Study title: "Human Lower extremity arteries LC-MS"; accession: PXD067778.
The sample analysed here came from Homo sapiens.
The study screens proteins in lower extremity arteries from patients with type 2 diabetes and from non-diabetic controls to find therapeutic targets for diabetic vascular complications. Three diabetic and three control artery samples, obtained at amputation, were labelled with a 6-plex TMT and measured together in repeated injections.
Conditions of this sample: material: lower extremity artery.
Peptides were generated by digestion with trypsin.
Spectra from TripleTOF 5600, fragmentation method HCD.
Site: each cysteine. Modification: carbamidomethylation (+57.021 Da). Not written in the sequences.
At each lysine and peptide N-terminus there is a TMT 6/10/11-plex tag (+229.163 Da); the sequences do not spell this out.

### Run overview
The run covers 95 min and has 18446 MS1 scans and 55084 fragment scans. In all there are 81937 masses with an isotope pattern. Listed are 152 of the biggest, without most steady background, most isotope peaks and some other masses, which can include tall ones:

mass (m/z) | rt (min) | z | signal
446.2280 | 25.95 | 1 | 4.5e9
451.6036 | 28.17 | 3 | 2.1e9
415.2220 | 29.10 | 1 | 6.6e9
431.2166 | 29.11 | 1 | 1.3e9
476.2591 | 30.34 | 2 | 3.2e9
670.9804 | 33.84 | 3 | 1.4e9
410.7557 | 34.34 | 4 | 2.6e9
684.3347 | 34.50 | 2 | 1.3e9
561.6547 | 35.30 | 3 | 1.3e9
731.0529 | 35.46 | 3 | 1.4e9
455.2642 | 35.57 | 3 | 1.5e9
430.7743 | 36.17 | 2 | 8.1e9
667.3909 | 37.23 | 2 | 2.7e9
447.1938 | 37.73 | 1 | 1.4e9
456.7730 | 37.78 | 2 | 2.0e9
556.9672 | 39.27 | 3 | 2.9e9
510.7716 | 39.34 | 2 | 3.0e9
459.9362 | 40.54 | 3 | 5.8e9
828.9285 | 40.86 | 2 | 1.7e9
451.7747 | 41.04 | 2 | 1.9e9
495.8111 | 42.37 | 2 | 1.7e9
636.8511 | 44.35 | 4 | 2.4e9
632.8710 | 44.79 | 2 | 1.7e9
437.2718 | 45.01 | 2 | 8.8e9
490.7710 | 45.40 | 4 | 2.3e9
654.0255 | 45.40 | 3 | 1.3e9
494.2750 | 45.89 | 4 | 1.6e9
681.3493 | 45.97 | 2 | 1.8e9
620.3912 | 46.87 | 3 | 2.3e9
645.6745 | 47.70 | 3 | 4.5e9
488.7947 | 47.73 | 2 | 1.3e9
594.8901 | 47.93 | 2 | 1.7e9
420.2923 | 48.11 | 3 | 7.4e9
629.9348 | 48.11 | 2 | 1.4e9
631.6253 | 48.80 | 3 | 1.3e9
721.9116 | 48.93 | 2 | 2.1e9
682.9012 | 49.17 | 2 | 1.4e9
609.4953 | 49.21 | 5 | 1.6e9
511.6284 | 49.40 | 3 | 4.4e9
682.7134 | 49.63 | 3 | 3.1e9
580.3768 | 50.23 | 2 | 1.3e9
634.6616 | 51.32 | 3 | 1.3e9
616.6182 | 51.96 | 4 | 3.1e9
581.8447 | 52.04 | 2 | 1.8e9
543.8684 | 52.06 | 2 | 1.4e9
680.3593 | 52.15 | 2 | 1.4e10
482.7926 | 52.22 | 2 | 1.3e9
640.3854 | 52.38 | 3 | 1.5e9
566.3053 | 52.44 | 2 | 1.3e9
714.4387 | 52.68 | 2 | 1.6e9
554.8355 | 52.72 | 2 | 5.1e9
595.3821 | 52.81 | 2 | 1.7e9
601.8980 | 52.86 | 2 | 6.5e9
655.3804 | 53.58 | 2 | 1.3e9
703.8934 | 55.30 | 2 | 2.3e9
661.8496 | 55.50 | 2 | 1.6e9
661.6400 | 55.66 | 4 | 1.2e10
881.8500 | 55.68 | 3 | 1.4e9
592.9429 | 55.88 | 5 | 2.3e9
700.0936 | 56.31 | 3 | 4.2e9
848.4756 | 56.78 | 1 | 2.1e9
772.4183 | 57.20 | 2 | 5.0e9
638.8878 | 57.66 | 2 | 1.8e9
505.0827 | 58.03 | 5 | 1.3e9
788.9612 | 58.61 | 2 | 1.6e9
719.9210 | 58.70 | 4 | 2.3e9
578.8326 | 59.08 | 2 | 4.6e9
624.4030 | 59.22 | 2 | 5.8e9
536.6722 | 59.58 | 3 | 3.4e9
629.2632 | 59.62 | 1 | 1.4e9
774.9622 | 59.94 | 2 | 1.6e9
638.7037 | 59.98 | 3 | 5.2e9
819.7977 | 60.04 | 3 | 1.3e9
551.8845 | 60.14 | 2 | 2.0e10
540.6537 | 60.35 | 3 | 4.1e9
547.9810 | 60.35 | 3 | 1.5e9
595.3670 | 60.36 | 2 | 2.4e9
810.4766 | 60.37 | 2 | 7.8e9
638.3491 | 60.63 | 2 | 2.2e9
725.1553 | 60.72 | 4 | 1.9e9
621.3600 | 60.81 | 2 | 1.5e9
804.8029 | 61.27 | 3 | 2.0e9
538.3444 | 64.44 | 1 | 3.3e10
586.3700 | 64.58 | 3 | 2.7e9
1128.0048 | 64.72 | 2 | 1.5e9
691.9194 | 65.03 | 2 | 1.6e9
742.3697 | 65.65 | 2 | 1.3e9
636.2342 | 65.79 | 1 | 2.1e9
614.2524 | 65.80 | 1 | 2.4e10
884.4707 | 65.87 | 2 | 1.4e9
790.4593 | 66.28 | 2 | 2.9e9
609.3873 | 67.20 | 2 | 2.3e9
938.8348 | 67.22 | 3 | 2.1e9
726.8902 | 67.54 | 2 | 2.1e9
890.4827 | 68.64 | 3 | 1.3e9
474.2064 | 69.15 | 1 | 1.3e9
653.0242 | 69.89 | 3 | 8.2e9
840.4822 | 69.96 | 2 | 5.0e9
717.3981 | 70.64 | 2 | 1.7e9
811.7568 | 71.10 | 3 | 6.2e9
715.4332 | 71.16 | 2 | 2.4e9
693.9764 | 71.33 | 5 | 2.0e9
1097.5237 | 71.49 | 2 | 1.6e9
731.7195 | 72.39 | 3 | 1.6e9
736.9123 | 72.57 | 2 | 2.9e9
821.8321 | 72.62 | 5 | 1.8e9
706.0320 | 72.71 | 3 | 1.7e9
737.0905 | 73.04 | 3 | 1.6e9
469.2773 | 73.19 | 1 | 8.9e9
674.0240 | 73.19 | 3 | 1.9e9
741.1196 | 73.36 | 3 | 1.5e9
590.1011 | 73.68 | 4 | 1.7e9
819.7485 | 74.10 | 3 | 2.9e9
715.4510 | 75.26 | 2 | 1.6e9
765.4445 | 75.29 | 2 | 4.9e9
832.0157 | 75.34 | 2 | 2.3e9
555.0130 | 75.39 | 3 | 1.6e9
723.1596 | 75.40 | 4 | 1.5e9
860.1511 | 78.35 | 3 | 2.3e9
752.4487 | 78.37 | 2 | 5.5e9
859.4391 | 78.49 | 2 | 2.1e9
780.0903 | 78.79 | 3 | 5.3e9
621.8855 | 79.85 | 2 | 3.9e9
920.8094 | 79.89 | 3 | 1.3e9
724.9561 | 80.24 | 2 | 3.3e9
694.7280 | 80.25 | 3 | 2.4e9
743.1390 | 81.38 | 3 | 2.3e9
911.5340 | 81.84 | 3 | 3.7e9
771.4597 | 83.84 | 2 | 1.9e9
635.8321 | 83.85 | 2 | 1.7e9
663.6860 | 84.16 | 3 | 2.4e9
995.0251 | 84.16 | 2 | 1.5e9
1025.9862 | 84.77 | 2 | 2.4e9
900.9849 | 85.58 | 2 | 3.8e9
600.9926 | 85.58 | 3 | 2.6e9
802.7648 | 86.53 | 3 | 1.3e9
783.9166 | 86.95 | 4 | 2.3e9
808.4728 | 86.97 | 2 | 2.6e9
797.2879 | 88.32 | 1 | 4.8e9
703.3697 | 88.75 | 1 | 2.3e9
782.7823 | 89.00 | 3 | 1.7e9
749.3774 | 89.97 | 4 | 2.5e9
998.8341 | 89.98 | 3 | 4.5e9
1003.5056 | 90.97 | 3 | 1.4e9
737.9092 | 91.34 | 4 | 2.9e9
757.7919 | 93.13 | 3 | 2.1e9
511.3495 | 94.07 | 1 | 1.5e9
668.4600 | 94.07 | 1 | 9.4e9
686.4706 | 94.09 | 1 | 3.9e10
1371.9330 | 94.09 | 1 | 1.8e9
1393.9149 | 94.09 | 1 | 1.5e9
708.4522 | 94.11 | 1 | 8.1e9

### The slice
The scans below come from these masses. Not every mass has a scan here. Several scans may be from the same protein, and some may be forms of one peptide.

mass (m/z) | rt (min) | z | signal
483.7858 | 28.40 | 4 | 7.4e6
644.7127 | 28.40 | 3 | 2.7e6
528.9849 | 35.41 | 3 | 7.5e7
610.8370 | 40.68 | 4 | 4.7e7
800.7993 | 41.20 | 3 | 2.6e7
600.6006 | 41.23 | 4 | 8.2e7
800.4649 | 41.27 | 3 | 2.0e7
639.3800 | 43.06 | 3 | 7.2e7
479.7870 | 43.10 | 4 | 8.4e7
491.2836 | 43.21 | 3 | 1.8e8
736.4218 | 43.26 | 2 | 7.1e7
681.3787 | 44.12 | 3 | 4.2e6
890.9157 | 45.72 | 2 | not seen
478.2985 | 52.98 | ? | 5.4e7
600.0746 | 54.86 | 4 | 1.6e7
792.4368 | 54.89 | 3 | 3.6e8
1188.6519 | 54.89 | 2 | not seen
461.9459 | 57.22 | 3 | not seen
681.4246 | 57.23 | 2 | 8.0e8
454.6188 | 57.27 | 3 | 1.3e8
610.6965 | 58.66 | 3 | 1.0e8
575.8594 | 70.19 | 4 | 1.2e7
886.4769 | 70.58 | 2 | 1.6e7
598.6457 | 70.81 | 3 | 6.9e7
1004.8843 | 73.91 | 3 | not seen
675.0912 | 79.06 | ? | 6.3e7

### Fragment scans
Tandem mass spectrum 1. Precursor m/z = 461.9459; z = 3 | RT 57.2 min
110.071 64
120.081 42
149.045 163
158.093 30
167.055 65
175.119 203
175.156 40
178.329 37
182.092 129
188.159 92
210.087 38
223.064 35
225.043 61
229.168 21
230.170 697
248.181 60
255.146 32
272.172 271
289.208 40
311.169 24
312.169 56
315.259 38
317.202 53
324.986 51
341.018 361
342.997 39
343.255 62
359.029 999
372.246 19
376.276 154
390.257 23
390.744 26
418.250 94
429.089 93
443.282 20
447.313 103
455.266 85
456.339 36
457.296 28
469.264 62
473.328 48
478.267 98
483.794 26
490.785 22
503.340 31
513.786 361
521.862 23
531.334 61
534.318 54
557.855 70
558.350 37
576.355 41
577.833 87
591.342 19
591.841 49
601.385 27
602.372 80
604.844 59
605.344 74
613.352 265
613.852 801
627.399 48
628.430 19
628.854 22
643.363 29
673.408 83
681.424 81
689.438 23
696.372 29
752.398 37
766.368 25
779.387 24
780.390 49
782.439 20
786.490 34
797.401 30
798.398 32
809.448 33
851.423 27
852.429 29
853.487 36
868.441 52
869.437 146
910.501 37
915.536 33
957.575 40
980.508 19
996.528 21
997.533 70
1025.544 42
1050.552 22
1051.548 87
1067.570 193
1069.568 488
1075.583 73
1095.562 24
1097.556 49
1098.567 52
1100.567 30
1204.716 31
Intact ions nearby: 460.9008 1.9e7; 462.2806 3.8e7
Ranking:
1) STIAALEAK with a sodium ion in place of a proton (+21.982 Da) (unlocalised), 0.40
Protein: Myosin-11 (MYH11, P35749), if the peptide is right
Interpreted peaks: 376.276 [y1] | 447.313 [y2] | 483.794 [y7^2] | 534.318 [y8^2] | 317.202 [b1] | 418.250 [b2] | 531.334 [b3] | 602.372 [b4] | 673.408 [b5] | 786.490 [b6] | 289.208 [a1] | 390.257 [a2] | 503.340 [a3] | 230.170 [whole tag]

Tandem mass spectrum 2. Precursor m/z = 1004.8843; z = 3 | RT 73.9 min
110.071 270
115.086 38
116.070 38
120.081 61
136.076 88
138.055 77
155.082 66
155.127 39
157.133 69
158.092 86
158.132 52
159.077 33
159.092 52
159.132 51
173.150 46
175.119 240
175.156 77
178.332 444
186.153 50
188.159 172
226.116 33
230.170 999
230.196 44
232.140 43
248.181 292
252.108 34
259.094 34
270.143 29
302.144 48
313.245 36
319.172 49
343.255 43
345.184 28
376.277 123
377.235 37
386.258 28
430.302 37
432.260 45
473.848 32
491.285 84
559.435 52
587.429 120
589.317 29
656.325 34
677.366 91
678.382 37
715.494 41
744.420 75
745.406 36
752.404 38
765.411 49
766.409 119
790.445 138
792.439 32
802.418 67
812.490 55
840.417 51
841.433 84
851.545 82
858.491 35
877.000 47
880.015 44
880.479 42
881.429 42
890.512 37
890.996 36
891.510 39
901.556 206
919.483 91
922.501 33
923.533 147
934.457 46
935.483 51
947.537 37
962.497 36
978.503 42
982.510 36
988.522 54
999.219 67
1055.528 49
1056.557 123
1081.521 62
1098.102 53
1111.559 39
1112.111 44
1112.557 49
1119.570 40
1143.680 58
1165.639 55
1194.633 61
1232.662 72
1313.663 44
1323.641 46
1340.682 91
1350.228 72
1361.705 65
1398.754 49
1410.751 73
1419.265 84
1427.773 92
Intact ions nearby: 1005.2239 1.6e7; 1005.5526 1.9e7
Ranking:
1) KQADLEKEELAEELASSLSGR and a sodium ion in place of a proton (+21.982 Da), position not fixed by the fragments, 0.90
Protein: Myosin-11 (MYH11, P35749)
Interpreted peaks: 175.119 [y1] | 232.140 [y2] | 319.172 [y3] | 432.260 [y4] | 677.366 [y7] | 790.445 [y8] | 919.483 [y9] | 1119.570 [y11] | 1232.662 [y12] | 1361.705 [y13] | 935.483 [y15^2] | 1056.557 [y17^2] | 587.429 [b1] | 715.494 [b2] | 901.556 [b4] | 1143.680 [b6] | 890.996 [b9^2] | 947.537 [b10^2] | 1112.111 [b13^2] | 158.092 [y1-17] | 302.144 [y3-17] | 1410.751 [b20-18^2] | 559.435 [a1] | 999.219 [precursor-17^3] | 230.170 [whole tag]

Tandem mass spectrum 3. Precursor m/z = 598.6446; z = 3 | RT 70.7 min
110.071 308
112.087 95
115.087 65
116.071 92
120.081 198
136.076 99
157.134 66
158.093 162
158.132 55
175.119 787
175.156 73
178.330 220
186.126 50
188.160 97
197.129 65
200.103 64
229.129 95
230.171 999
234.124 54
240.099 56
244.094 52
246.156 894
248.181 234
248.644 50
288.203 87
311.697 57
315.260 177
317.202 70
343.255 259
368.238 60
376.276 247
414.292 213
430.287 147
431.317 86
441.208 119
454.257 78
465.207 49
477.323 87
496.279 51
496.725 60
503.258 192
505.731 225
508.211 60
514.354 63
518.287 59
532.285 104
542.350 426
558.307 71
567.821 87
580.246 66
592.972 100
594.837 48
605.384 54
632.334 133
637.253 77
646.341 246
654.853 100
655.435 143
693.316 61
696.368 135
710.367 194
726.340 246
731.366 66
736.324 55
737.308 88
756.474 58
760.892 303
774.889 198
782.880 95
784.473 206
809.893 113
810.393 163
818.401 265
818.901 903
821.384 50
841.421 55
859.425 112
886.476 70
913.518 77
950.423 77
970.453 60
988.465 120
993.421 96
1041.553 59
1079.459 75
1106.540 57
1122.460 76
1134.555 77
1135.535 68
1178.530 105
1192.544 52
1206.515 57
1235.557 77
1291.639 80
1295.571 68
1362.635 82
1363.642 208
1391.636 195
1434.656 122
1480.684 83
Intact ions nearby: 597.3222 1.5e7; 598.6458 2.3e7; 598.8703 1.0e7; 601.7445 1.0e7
Ranking:
1) IAQLEEQVEQEAR and a sodium ion in place of a proton (+21.982 Da), position not fixed by the fragments, 0.90
Protein: Myosin-11 (MYH11, P35749)
Interpreted peaks: 175.119 [y1] | 246.156 [y2] | 503.258 [y4] | 731.366 [y6] | 859.425 [y7] | 505.731 [y8^2] | 726.340 [y12^2] | 343.255 [b1] | 414.292 [b2] | 542.350 [b3] | 655.435 [b4] | 784.473 [b5] | 158.093 [y1-17] | 229.129 [y2-17] | 841.421 [y7-18] | 993.421 [y8-17] | 496.725 [y8-18^2] | 1122.460 [y9-17] | 1235.557 [y10-17] | 1362.635 [y11-18] | 1434.656 [y12-17] | 315.260 [a1] | 514.354 [a3] | 592.972 [precursor-17^3] | 112.087 [immonium R-17] | 230.171 [whole tag]

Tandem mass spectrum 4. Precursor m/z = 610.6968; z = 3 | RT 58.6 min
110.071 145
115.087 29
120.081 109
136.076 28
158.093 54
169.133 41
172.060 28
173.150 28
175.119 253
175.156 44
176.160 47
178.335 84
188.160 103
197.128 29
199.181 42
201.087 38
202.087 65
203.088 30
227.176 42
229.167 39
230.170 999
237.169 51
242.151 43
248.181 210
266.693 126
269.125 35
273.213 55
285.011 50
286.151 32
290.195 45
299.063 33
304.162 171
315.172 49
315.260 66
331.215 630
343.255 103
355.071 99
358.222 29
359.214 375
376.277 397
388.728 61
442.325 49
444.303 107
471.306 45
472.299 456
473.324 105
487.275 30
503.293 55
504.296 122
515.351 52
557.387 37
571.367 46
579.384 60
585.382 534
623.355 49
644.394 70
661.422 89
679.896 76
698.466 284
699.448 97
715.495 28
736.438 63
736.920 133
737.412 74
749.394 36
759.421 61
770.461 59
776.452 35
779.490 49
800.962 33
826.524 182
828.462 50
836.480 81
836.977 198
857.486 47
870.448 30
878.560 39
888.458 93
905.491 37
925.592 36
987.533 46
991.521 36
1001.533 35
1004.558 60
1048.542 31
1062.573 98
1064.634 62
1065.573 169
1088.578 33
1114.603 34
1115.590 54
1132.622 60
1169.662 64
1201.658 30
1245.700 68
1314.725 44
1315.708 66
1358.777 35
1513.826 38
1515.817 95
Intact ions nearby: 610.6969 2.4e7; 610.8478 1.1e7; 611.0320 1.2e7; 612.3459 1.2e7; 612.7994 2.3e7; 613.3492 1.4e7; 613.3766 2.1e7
Ranking:
1) EILLQVEDERK, 0.99
Protein: Myosin-11 (MYH11, P35749)
Interpreted peaks: 376.277 [y1] | 266.693 [y2^2] | 661.422 [y3] | 331.215 [y3^2] | 776.452 [y4] | 388.728 [y4^2] | 905.491 [y5] | 1004.558 [y6] | 1132.622 [y7] | 1245.700 [y8] | 623.355 [y8^2] | 1358.777 [y9] | 679.896 [y9^2] | 736.438 [y10^2] | 359.214 [b1] | 472.299 [b2] | 585.382 [b3] | 698.466 [b4] | 826.524 [b5] | 925.592 [b6] | 1169.662 [b8] | 515.351 [y2-17] | 644.394 [y3-17] | 759.421 [y4-17] | 888.458 [y5-17] | 987.533 [y6-17] | 1114.603 [y7-18] | 1115.590 [y7-17] | 444.303 [a2] | 557.387 [a3] | 199.181 [int(IL-28)] | 227.176 [int(IL)] | 242.151 [int(LQ)] | 286.151 [int(ER)] | 230.170 [whole tag]

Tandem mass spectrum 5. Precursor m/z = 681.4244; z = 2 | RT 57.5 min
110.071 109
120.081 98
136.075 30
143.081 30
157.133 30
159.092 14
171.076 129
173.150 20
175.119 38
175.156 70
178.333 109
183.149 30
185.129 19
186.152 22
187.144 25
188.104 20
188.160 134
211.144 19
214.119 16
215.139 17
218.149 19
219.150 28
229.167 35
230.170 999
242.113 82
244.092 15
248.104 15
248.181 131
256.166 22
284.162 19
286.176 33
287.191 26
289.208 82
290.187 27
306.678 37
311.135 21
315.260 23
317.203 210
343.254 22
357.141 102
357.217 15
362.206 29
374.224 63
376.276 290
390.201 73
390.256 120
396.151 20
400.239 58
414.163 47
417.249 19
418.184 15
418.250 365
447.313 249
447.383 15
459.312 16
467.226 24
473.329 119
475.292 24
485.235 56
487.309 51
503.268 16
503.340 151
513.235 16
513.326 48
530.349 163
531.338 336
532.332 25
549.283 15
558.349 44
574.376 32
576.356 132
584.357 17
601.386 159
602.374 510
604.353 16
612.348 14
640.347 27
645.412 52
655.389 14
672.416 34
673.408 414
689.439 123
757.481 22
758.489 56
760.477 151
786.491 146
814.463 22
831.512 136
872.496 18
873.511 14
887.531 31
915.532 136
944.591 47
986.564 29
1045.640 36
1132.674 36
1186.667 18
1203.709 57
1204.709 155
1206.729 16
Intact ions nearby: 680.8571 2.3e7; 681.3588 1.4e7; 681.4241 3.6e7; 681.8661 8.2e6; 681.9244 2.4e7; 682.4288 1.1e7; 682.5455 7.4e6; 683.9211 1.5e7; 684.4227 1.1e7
Ranking:
1) STIAALEAK, 0.99
Protein: Myosin-11 (MYH11, P35749)
Interpreted peaks: 376.276 [y1] | 447.313 [y2] | 576.356 [y3] | 689.439 [y4] | 760.477 [y5] | 831.512 [y6] | 944.591 [y7] | 1045.640 [y8] | 317.203 [b1] | 418.250 [b2] | 531.338 [b3] | 602.374 [b4] | 673.408 [b5] | 786.491 [b6] | 915.532 [b7] | 986.564 [b8] | 558.349 [y3-18] | 400.239 [b2-18] | 513.326 [b3-18] | 584.357 [b4-18] | 289.208 [a1] | 390.256 [a2] | 503.340 [a3] | 574.376 [a4] | 645.412 [a5] | 672.416 [precursor-18^2] | 143.081 [int(AA)] | 157.133 [int(IA-28)] | 185.129 [int(IA)] | 187.144 [int(TI-28)] | 215.139 [int(TI)] | 256.166 [int(IAA)] | 286.176 [int(TIA)] | 230.170 [whole tag]

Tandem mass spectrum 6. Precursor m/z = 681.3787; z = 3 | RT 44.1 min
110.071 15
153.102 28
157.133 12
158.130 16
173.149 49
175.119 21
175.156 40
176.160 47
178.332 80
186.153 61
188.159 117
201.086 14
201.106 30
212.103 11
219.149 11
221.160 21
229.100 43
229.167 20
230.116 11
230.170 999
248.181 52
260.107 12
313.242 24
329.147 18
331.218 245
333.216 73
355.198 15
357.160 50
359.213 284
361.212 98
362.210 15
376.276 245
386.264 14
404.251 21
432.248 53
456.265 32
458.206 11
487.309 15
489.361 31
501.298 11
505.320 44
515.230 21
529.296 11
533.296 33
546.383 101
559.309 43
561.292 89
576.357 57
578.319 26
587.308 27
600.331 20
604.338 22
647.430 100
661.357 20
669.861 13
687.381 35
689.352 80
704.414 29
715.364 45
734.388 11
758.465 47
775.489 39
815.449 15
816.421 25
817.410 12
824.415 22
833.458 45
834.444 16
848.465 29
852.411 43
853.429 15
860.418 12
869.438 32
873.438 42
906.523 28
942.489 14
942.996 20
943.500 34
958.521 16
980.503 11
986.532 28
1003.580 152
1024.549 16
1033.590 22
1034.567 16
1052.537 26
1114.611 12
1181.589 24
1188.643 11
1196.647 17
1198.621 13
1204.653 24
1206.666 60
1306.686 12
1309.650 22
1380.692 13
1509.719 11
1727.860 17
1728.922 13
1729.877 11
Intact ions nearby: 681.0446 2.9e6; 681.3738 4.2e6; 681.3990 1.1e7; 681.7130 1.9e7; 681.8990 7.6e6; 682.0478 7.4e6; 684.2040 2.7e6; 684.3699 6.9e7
Ranking:
1) MAEQYKEQAEK, 0.99
Protein: Myosin-11 (MYH11, P35749)
Interpreted peaks: 376.276 [y1] | 505.320 [y2] | 576.357 [y3] | 704.414 [y4] | 833.458 [y5] | 361.212 [b1] | 432.248 [b2] | 561.292 [b3] | 689.352 [b4] | 852.411 [b5] | 669.861 [b7^2] | 487.309 [y2-18] | 815.449 [y5-18] | 333.216 [a1] | 404.251 [a2] | 533.296 [a3] | 661.357 [a4] | 824.415 [a5] | 329.147 [int(AEQ)] | 230.170 [whole tag]

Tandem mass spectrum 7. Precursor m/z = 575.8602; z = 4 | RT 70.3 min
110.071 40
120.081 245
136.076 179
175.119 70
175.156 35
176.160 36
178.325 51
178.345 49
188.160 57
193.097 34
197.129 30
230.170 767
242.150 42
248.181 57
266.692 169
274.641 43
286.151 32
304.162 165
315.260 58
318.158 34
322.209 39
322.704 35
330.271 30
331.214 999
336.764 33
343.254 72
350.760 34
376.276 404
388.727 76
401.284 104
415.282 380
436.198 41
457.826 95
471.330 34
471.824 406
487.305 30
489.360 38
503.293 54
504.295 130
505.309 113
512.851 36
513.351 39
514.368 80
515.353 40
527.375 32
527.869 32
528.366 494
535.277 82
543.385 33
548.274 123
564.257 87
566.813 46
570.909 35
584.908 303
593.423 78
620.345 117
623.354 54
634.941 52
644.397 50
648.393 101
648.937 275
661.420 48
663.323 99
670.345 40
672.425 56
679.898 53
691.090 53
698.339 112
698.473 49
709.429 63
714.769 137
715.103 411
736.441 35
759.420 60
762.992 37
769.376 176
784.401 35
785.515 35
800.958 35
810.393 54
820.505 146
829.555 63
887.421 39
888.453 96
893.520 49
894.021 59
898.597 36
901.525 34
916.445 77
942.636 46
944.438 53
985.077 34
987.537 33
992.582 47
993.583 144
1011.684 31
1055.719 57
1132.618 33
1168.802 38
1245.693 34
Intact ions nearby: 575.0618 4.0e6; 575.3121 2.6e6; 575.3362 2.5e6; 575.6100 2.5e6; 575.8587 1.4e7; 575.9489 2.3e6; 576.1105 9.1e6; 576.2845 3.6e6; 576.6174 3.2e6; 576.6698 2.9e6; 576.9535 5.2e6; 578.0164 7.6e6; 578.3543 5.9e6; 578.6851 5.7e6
Relative to scan 4, the neutral mass is about 470.34 Da heavier. Recurring here: scan 4's y3, y3^2, y4^2, y7, y8, y8^2, y9^2 and y10^2. Moved by the same mass: scan 4's b1 to 829.555 (b3 here), b2 to 942.636 (b4 here), b3 to 1055.719 (b5 here), b4 to 1168.802 (b6 here).
Ranking:
1) LKEILLQVEDERK, 0.99
Protein: Myosin-11 (MYH11, P35749)
Interpreted peaks: 376.276 [y1] | 266.692 [y2^2] | 661.420 [y3] | 331.214 [y3^2] | 388.727 [y4^2] | 1132.618 [y7] | 566.813 [y7^2] | 1245.693 [y8] | 623.354 [y8^2] | 679.898 [y9^2] | 736.441 [y10^2] | 800.958 [y11^2] | 343.254 [b1] | 350.760 [b2^2] | 829.555 [b3] | 415.282 [b3^2] | 942.636 [b4] | 471.824 [b4^2] | 1055.719 [b5] | 528.366 [b5^2] | 1168.802 [b6] | 584.908 [b6^2] | 648.937 [b7^2] | 698.473 [b8^2] | 762.992 [b9^2] | 820.505 [b10^2] | 514.368 [y2-18] | 515.353 [y2-17] | 644.397 [y3-17] | 322.209 [y3-18^2] | 322.704 [y3-17^2] | 759.420 [y4-17] | 987.537 [y6-17] | 315.260 [a1] | 242.150 [int(LQ)] | 286.151 [int(ER)] | 230.170 [whole tag]

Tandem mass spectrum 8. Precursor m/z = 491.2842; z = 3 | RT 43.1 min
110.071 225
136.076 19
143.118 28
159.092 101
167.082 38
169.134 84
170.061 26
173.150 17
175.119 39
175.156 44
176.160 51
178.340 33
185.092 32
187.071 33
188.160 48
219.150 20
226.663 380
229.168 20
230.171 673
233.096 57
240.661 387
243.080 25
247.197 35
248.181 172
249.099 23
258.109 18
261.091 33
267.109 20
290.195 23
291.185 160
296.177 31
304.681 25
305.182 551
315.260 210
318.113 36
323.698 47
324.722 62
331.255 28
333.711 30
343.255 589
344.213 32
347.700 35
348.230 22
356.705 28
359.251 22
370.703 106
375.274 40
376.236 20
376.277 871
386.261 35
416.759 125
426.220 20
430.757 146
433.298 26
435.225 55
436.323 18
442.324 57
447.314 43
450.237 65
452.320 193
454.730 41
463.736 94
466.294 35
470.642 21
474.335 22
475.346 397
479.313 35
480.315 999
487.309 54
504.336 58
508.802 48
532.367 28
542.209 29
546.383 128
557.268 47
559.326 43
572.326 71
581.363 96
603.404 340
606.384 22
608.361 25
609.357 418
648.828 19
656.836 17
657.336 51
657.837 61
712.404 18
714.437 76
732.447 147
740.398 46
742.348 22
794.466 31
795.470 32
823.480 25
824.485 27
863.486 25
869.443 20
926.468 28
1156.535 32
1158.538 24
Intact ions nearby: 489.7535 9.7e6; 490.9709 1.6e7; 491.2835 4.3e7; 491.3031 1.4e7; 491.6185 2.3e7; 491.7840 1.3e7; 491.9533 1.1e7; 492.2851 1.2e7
Ranking:
1) LHEMEGAVK, 0.99
Protein: Myosin-11 (MYH11, P35749)
Interpreted peaks: 376.277 [y1] | 475.346 [y2] | 546.383 [y3] | 603.404 [y4] | 732.447 [y5] | 863.486 [y6] | 343.255 [b1] | 480.315 [b2] | 240.661 [b2^2] | 609.357 [b3] | 305.182 [b3^2] | 740.398 [b4] | 370.703 [b4^2] | 869.443 [b5] | 435.225 [b5^2] | 926.468 [b6] | 463.736 [b6^2] | 359.251 [y1-17] | 714.437 [y5-18] | 296.177 [b3-18^2] | 426.220 [b5-18^2] | 454.730 [b6-18^2] | 315.260 [a1] | 452.320 [a2] | 581.363 [a3] | 712.404 [a4] | 187.071 [int(EG)] | 233.096 [int(EM-28)] | 243.080 [int(EM-18)] | 249.099 [int(HE-18)] | 258.109 [int(EGA)] | 261.091 [int(EM)] | 267.109 [int(HE)] | 318.113 [int(MEG)] | 110.071 [immonium H] | 230.171 [whole tag]

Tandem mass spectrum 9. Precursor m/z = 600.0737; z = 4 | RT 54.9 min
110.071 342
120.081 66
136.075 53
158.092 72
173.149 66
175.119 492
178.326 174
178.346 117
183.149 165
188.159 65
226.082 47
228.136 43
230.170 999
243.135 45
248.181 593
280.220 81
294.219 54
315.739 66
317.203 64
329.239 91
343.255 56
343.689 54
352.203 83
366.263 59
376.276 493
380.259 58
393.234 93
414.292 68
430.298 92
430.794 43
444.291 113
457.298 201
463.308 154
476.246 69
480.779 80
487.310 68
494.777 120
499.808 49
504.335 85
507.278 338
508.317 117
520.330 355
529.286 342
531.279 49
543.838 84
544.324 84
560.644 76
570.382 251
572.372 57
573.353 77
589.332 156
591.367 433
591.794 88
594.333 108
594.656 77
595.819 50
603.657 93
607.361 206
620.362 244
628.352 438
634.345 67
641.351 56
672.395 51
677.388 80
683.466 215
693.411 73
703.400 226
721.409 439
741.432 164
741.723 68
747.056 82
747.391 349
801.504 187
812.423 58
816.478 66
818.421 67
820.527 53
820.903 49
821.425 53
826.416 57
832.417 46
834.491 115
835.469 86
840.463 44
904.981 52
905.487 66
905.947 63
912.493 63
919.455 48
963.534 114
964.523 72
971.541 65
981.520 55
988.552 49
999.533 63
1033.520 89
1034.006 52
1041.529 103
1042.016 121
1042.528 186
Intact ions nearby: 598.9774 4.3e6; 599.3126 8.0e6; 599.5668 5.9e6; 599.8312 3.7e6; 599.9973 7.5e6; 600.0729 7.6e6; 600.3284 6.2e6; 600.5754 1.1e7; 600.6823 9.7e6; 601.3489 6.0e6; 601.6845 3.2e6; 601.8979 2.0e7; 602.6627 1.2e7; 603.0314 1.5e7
Ranking: no confident match

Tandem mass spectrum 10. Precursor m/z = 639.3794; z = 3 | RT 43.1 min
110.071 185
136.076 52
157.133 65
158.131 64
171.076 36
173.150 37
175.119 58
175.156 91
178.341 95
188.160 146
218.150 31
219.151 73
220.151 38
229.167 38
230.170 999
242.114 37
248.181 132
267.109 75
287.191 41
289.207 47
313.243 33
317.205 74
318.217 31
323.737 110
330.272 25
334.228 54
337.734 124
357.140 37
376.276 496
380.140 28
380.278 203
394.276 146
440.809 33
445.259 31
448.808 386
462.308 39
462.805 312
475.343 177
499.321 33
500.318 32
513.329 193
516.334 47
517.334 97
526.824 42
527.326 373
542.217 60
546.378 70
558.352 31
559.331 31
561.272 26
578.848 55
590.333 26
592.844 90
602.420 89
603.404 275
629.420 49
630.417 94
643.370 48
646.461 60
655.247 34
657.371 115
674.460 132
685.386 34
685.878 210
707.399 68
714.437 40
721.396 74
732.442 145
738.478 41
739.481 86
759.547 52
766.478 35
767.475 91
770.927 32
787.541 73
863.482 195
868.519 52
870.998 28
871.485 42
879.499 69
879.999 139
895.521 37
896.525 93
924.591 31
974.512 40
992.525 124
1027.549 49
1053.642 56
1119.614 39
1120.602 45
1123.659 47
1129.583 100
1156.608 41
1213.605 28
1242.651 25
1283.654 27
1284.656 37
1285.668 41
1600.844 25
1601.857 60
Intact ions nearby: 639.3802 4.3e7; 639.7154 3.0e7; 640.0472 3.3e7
Relative to scan 8, the neutral mass is about 444.29 Da heavier. The peaks in common include scan 8's y1, y2, y3, y4, y5 and y6. Shifted by that mass, divided by the ion's charge: scan 8's b1 to 787.541 (b3 here), b2 to 924.591 (b4 here), b2^2 to 462.805 (b4^2 here), b3 to 1053.642 (b5 here), b3^2 to 527.326 (b5^2 here).
Ranking:
1) SKLHEMEGAVK, 0.99
Protein: Myosin-11 (MYH11, P35749)
Interpreted peaks: 376.276 [y1] | 475.343 [y2] | 546.378 [y3] | 603.404 [y4] | 732.442 [y5] | 863.482 [y6] | 992.525 [y7] | 1129.583 [y8] | 317.205 [b1] | 674.460 [b2] | 337.734 [b2^2] | 787.541 [b3] | 394.276 [b3^2] | 924.591 [b4] | 462.805 [b4^2] | 1053.642 [b5] | 527.326 [b5^2] | 592.844 [b6^2] | 657.371 [b7^2] | 685.878 [b8^2] | 721.396 [b9^2] | 770.927 [b10^2] | 714.437 [y5-18] | 974.512 [y7-18] | 289.207 [a1] | 646.461 [a2] | 759.547 [a3] | 267.109 [int(HE)] | 110.071 [immonium H] | 230.170 [whole tag]

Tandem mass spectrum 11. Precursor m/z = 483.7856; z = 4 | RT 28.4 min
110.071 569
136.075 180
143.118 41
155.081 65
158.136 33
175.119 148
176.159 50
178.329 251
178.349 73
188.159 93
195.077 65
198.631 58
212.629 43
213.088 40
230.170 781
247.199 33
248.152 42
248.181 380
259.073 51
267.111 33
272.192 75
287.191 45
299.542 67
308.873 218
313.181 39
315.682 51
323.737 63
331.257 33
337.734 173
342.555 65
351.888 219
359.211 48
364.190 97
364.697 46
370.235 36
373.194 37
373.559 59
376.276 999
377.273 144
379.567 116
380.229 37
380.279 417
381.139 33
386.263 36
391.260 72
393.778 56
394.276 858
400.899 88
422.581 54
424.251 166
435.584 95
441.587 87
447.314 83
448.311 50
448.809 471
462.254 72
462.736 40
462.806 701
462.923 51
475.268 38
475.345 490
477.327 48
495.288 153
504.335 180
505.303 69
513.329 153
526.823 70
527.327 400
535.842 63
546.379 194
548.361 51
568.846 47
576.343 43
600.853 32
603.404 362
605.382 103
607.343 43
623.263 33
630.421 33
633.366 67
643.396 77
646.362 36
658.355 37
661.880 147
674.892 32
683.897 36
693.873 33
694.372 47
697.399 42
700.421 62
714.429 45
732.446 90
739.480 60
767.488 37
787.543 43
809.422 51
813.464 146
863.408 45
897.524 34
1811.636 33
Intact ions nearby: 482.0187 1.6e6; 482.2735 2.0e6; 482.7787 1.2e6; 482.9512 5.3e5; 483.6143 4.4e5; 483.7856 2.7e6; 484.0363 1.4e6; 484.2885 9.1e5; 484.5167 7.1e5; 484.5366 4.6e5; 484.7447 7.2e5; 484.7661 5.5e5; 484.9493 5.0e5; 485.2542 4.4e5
Relative to scan 10, the neutral mass is about 16.00 Da heavier. The peaks in common include scan 10's b3^2, b4^2, b5^2, y1, y2, y3, y4 and y5. Moved by the same mass, divided by the ion's charge: that scan's b8^2 to 693.873.
Ranking:
1) SKLHEM(+15.99)EGAVK, 0.99
Protein: Myosin-11 (MYH11, P35749)
Interpreted peaks: 376.276 [y1] | 475.345 [y2] | 546.379 [y3] | 603.404 [y4] | 732.446 [y5] | 337.734 [b2^2] | 787.543 [b3] | 394.276 [b3^2] | 462.806 [b4^2] | 308.873 [b4^3] | 527.327 [b5^2] | 351.888 [b5^3] | 400.899 [b6^3] | 693.873 [b8^2] | 462.923 [b8^3] | 714.429 [y5-18] | 267.111 [int(HE)] | 110.071 [immonium H] | 230.170 [whole tag] | 694.372 [b8^2+i]

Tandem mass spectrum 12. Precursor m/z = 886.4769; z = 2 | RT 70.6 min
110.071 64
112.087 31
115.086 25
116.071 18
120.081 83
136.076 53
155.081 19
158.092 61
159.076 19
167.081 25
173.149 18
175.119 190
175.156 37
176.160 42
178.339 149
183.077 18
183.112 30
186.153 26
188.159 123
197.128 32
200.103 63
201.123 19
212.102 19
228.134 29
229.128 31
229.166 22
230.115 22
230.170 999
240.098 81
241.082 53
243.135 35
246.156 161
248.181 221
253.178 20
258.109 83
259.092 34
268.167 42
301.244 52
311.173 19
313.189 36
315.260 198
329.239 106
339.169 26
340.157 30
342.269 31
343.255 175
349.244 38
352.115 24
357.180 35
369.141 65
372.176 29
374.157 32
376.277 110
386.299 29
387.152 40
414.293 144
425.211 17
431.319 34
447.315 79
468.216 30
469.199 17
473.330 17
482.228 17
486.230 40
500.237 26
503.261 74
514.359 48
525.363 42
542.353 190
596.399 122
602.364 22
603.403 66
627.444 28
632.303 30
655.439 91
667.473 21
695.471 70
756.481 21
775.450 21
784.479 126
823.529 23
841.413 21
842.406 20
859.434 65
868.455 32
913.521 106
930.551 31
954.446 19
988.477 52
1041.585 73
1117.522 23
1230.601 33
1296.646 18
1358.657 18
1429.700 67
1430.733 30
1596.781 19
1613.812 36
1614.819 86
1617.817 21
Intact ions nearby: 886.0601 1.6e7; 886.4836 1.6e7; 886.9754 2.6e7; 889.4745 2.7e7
Against scan 3, the neutral mass is about 21.97 Da lighter. Shared peaks include that scan's b2, b3, b4, b5, y1, y2, y4 and y7.
Ranking:
1) IAQLEEQVEQEAR, 0.99
Protein: Myosin-11 (MYH11, P35749)
Interpreted peaks: 175.119 [y1] | 246.156 [y2] | 503.261 [y4] | 632.303 [y5] | 859.434 [y7] | 988.477 [y8] | 1117.522 [y9] | 1230.601 [y10] | 1358.657 [y11] | 1429.700 [y12] | 343.255 [b1] | 414.293 [b2] | 542.353 [b3] | 655.439 [b4] | 784.479 [b5] | 913.521 [b6] | 1041.585 [b7] | 158.092 [y1-17] | 229.128 [y2-17] | 486.230 [y4-17] | 357.180 [y6-18^2] | 841.413 [y7-18] | 842.406 [y7-17] | 315.260 [a1] | 386.299 [a2] | 514.359 [a3] | 627.444 [a4] | 756.481 [a5] | 313.189 [int(AQL)] | 369.141 [int(EEQ-18)] | 372.176 [int(LEE)] | 387.152 [int(EEQ)] | 500.237 [int(QLEE)] | 112.087 [immonium R-17] | 230.170 [whole tag]

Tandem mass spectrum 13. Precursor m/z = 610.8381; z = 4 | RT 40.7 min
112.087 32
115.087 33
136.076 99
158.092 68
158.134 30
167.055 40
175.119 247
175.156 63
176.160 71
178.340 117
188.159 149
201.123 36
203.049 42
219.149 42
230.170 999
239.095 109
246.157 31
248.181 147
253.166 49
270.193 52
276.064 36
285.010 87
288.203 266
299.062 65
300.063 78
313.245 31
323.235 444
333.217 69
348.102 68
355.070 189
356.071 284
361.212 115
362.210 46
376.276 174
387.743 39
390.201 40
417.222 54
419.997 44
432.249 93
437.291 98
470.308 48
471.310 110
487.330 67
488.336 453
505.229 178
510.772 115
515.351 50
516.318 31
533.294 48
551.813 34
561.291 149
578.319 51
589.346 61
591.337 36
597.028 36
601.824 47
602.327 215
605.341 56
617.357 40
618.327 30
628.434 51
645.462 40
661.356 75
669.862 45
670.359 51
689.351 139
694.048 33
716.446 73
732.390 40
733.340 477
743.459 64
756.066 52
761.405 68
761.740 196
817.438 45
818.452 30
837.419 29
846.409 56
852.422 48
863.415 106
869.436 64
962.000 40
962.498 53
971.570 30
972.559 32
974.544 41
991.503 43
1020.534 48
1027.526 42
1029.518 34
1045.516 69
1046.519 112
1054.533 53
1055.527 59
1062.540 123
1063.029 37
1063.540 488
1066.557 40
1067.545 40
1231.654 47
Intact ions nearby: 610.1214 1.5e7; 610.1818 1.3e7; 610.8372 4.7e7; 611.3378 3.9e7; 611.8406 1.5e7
Against scan 6, this peptide measures about 398.21 Da heavier. The peaks in common include scan 6's b1, b2, b3, b4, b5 and b7^2. Shifted by that mass: that scan's y5 to 1231.654 (y9 here).
Ranking:
1) MAEQYKEQAEKGNAR, 0.99
Protein: Myosin-11 (MYH11, P35749)
Interpreted peaks: 175.119 [y1] | 246.157 [y2] | 417.222 [y4] | 387.743 [y5^2] | 551.813 [y8^2] | 1231.654 [y9] | 670.359 [y13^3] | 694.048 [y14^3] | 361.212 [b1] | 432.249 [b2] | 561.291 [b3] | 689.351 [b4] | 852.422 [b5] | 605.341 [b6^2] | 669.862 [b7^2] | 732.390 [b13^3] | 158.092 [y1-17] | 661.356 [b7-17^2] | 333.217 [a1] | 533.294 [a3] | 112.087 [immonium R-17] | 136.076 [immonium Y] | 230.170 [whole tag]

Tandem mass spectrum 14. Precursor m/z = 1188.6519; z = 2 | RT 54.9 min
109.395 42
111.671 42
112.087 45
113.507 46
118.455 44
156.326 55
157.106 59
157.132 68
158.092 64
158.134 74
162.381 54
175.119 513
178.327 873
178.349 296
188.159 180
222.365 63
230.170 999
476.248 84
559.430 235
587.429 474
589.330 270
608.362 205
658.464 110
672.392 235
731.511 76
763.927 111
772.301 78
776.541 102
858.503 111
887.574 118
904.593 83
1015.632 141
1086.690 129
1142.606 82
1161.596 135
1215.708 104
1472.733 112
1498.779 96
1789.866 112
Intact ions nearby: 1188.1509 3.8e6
Ranking:
1) KATQQAEQLSNELATER with an M+1 precursor, 0.95
Protein: Myosin-11 (MYH11, P35749)
Interpreted peaks: 175.119 [y1] | 476.248 [y4] | 589.330 [y5] | 587.429 [b1] | 658.464 [b2] | 887.574 [b4] | 1015.632 [b5] | 1215.708 [b7] | 672.392 [b8^2] | 158.092 [y1-17] | 763.927 [b10-17^2] | 559.430 [a1] | 731.511 [a3] | 112.087 [immonium R-17] | 230.170 [whole tag]

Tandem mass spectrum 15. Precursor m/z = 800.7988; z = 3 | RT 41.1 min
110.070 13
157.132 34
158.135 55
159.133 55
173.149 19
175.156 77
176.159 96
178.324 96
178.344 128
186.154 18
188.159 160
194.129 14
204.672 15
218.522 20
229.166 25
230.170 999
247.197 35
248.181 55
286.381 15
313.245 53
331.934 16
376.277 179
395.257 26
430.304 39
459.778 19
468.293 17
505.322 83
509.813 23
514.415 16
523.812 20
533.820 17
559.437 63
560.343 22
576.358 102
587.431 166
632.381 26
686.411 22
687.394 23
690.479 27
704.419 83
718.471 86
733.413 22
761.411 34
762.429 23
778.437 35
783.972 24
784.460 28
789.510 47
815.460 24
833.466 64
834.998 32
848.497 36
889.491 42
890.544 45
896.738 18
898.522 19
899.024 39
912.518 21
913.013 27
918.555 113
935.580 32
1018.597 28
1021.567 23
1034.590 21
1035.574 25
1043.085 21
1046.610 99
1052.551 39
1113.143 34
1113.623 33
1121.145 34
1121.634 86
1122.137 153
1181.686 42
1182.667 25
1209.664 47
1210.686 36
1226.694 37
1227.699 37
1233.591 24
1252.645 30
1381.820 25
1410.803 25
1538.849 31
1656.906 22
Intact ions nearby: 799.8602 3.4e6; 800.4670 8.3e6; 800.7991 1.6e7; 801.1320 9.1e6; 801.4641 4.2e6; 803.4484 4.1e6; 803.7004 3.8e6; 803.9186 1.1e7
Ranking:
1) KMAEQYKEQAEK with an M+1 precursor, 0.99
Protein: Myosin-11 (MYH11, P35749)
Interpreted peaks: 376.277 [y1] | 505.322 [y2] | 576.358 [y3] | 704.419 [y4] | 833.466 [y5] | 587.431 [b1] | 718.471 [b2] | 789.510 [b3] | 395.257 [b3^2] | 918.555 [b4] | 459.778 [b4^2] | 1046.610 [b5] | 523.812 [b5^2] | 1209.664 [b6] | 783.972 [b7^2] | 848.497 [b8^2] | 912.518 [b9^2] | 686.411 [y4-18] | 687.394 [y4-17] | 815.460 [y5-18] | 559.437 [a1] | 690.479 [a2] | 1181.686 [a6] | 778.437 [int(EQYK)] | 230.170 [whole tag] | 913.013 [b9^2+i]

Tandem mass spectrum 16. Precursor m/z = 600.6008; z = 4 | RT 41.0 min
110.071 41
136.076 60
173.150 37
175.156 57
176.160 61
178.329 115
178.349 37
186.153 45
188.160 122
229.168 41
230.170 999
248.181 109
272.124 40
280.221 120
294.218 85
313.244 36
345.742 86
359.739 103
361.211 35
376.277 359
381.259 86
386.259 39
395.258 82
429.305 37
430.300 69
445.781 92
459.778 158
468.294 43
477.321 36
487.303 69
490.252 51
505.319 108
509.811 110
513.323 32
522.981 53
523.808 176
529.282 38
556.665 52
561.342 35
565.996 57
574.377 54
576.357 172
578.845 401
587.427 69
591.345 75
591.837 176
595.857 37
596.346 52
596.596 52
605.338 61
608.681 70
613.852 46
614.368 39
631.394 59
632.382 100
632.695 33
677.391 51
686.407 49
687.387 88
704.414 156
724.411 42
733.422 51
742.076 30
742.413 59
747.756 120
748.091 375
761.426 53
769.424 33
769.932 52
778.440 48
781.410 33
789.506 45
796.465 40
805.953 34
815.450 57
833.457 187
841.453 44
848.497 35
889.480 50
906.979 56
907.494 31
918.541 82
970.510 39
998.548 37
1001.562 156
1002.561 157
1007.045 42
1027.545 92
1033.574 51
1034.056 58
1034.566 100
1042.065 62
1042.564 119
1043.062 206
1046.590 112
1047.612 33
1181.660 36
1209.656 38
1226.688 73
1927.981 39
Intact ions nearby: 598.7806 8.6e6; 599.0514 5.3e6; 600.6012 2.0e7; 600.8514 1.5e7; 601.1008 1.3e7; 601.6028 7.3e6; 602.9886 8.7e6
Relative to scan 6, the neutral mass is about 357.26 Da heavier. Shared peaks include that scan's y1, y2, y3, y4 and y5. Shifted by that mass, divided by the ion's charge: that scan's b2 to 789.506 (b3 here), b3 to 918.541 (b4 here), b5 to 1209.656 (b6 here), b7^2 to 848.497 (b8^2 here).
Ranking:
1) KMAEQYKEQAEK, 0.99
Protein: Myosin-11 (MYH11, P35749)
Interpreted peaks: 376.277 [y1] | 505.319 [y2] | 576.357 [y3] | 704.414 [y4] | 833.457 [y5] | 595.857 [y6^2] | 677.391 [y7^2] | 805.953 [y9^2] | 841.453 [y10^2] | 906.979 [y11^2] | 587.427 [b1] | 294.218 [b1^2] | 359.739 [b2^2] | 789.506 [b3] | 395.258 [b3^2] | 918.541 [b4] | 459.778 [b4^2] | 523.808 [b5^2] | 1209.656 [b6] | 605.338 [b6^2] | 522.981 [b7^3] | 848.497 [b8^2] | 565.996 [b8^3] | 608.681 [b9^3] | 487.303 [y2-18] | 686.407 [y4-18] | 687.387 [y4-17] | 815.450 [y5-18] | 596.346 [precursor-17^4] | 136.076 [immonium Y] | 230.170 [whole tag] | 596.596 [precursor-17^4+i]

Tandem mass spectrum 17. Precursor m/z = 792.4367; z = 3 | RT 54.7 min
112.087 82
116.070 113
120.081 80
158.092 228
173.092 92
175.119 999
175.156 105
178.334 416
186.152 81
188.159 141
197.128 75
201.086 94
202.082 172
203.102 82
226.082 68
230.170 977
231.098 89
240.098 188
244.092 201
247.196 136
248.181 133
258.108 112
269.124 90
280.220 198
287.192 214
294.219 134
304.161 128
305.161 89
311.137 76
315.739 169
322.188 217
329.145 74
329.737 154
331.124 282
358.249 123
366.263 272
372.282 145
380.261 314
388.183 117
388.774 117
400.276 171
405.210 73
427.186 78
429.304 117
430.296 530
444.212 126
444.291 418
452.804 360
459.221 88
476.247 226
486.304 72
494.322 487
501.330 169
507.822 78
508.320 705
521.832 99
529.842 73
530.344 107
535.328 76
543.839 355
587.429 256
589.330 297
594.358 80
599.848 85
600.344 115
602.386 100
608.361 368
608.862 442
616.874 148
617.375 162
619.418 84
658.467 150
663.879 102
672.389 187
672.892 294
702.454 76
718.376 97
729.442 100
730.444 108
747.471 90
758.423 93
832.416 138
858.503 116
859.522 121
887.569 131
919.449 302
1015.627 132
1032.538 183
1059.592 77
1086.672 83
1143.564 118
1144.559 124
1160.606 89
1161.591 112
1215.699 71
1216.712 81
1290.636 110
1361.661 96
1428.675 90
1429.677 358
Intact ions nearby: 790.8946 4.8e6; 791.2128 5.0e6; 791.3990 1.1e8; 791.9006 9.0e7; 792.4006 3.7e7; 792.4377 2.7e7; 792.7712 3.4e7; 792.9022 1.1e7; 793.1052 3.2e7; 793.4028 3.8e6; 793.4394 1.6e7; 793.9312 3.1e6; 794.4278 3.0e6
Ranking:
1) KATQQAEQLSNELATER, 0.99
Protein: Myosin-11 (MYH11, P35749)
Interpreted peaks: 175.119 [y1] | 304.161 [y2] | 405.210 [y3] | 476.247 [y4] | 589.330 [y5] | 718.376 [y6] | 832.416 [y7] | 919.449 [y8] | 1032.538 [y9] | 1160.606 [y10] | 587.429 [b1] | 294.219 [b1^2] | 658.467 [b2] | 329.737 [b2^2] | 380.261 [b3^2] | 887.569 [b4] | 444.291 [b4^2] | 1015.627 [b5] | 508.320 [b5^2] | 1086.672 [b6] | 543.839 [b6^2] | 1215.699 [b7] | 608.361 [b7^2] | 672.389 [b8^2] | 158.092 [y1-17] | 388.183 [y3-17] | 459.221 [y4-17] | 1143.564 [y10-17] | 535.328 [b6-17^2] | 599.848 [b7-17^2] | 663.879 [b8-17^2] | 311.137 [int(QAE-18)] | 329.145 [int(QAE)] | 331.124 [int(SNE)] | 444.212 [int(LSNE)] | 112.087 [immonium R-17] | 230.170 [whole tag] | 608.862 [b7^2+i] | 672.892 [b8^2+i] | 1144.559 [y10-17+i] | 1216.712 [b7+i]

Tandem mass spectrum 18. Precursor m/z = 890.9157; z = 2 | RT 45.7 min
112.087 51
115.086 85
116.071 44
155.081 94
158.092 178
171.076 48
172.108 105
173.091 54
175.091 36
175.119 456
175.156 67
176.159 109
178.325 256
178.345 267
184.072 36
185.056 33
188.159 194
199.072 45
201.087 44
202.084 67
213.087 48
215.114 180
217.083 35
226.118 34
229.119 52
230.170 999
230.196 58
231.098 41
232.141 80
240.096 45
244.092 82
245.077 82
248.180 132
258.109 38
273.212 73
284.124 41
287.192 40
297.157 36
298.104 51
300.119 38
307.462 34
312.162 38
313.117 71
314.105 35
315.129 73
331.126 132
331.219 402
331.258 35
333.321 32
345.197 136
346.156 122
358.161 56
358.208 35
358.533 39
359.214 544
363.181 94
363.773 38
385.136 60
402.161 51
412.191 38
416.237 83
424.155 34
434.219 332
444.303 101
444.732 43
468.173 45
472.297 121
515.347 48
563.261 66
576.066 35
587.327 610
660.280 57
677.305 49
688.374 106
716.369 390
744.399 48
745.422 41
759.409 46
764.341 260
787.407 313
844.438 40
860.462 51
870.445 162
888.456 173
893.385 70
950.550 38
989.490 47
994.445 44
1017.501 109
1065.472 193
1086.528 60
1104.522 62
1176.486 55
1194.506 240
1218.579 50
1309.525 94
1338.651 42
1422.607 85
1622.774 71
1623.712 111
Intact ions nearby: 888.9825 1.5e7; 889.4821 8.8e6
Ranking:
1) ELDEATESNEAMGR, 0.99
Protein: Myosin-11 (MYH11, P35749)
Interpreted peaks: 175.119 [y1] | 232.141 [y2] | 363.181 [y3] | 434.219 [y4] | 563.261 [y5] | 677.305 [y6] | 764.341 [y7] | 893.385 [y8] | 994.445 [y9] | 1065.472 [y10] | 1194.506 [y11] | 1309.525 [y12] | 1422.607 [y13] | 359.214 [b1] | 472.297 [b2] | 587.327 [b3] | 716.369 [b4] | 787.407 [b5] | 888.456 [b6] | 1017.501 [b7] | 1104.522 [b8] | 1218.579 [b9] | 158.092 [y1-17] | 215.114 [y2-17] | 346.156 [y3-17] | 660.280 [y6-17] | 1176.486 [y11-18] | 870.445 [b6-18] | 1086.528 [b8-18] | 331.219 [a1] | 444.303 [a2] | 688.374 [a4] | 759.409 [a5] | 860.462 [a6] | 155.081 [int(AT-18)] | 173.091 [int(AT)] | 184.072 [int(SN-18)] | 199.072 [int(ES-18)] | 201.087 [int(EA)] | 202.084 [int(SN)] | 213.087 [int(TE-18)] | 217.083 [int(ES)] | 229.119 [int(LD)] | 231.098 [int(TE)] | 244.092 [int(NE)] | 245.077 [int(DE)] | 313.117 [int(ESN-18)] | 315.129 [int(NEA)] | 331.126 [int(ESN)] | 358.161 [int(LDE)] | 402.161 [int(SNEA)] | 112.087 [immonium R-17] | 230.170 [whole tag]

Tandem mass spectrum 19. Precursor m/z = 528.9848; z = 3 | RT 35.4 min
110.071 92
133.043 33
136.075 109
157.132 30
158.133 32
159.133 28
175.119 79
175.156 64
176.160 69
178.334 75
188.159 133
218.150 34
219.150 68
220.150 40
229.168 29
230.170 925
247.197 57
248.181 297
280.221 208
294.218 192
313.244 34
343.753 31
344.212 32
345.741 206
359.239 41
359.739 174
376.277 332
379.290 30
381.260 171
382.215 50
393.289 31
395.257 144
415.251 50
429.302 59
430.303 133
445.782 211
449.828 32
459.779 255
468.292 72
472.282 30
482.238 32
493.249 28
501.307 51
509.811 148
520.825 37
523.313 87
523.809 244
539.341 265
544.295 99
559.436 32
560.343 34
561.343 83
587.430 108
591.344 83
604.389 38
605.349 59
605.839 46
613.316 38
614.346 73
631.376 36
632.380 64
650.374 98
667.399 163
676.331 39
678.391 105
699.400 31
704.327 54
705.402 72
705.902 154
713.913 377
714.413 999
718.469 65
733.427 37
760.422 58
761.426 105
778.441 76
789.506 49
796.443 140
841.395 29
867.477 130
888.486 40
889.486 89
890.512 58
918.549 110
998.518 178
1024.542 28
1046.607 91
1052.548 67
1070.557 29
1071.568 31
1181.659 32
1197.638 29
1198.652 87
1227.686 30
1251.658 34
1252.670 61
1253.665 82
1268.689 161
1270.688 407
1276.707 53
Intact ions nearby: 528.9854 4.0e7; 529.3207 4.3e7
Relative to scan 16, the neutral mass is about 814.44 Da lighter. The peaks in common include that scan's b1^2, b2^2, b3, b3^2, b4, b4^2, b5^2 and y1.
Ranking:
1) KMAEQYK, 0.99
Protein: Myosin-11 (MYH11, P35749)
Interpreted peaks: 376.277 [y1] | 539.341 [y2] | 667.399 [y3] | 796.443 [y4] | 867.477 [y5] | 998.518 [y6] | 587.430 [b1] | 294.218 [b1^2] | 718.469 [b2] | 359.739 [b2^2] | 789.506 [b3] | 395.257 [b3^2] | 918.549 [b4] | 459.779 [b4^2] | 1046.607 [b5] | 523.809 [b5^2] | 650.374 [y3-17] | 559.436 [a1] | 523.313 [precursor-17^3] | 136.075 [immonium Y] | 230.170 [whole tag]

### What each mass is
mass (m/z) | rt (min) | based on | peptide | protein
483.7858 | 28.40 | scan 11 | SKLHEM(+15.99)EGAVK | MYH11
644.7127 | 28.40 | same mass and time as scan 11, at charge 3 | SKLHEM(+15.99)EGAVK | MYH11
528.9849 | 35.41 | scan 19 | KMAEQYK | MYH11
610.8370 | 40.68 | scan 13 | MAEQYKEQAEKGNAR | MYH11
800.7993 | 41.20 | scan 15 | KMAEQYKEQAEK with an M+1 precursor | MYH11
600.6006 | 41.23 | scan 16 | KMAEQYKEQAEK | MYH11
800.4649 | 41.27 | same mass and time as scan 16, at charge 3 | KMAEQYKEQAEK | MYH11
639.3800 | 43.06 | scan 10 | SKLHEMEGAVK | MYH11
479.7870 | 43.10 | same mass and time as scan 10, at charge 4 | SKLHEMEGAVK | MYH11
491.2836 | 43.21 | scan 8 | LHEMEGAVK | MYH11
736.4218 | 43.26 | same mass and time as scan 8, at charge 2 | LHEMEGAVK | MYH11
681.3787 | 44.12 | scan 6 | MAEQYKEQAEK | MYH11
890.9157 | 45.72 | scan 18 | ELDEATESNEAMGR | MYH11
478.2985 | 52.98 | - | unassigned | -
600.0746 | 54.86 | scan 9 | unassigned | -
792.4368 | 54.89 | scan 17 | KATQQAEQLSNELATER | MYH11
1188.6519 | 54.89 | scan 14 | KATQQAEQLSNELATER with an M+1 precursor | MYH11
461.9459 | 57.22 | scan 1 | STIAALEAK and a sodium ion in place of a proton (+21.982 Da), position not fixed by the fragments (only a guess) | MYH11, if the peptide is right
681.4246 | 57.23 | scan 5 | STIAALEAK | MYH11
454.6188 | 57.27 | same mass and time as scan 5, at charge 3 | STIAALEAK | MYH11
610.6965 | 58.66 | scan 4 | EILLQVEDERK | MYH11
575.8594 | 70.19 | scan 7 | LKEILLQVEDERK | MYH11
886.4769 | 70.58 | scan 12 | IAQLEEQVEQEAR | MYH11
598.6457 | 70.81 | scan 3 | IAQLEEQVEQEAR, carrying a sodium ion in place of a proton (+21.982 Da) at an undetermined site | MYH11
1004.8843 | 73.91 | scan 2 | KQADLEKEELAEELASSLSGR with a sodium ion in place of a proton (+21.982 Da); the site is not settled | MYH11
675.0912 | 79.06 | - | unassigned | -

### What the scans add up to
- Scans 2, 3, 4, 5, 6, 7, 8, 10, 11, 12, 13, 14, 15, 16, 17, 18 and 19: 13 peptides of Myosin-11 (MYH11, P35749). These scans cover residues 1704-1724, 1761-1777, 1799-1809, 1814-1835, 1851-1878 and 1906-1919 of its 1972 residues. Scan 1 may belong here too.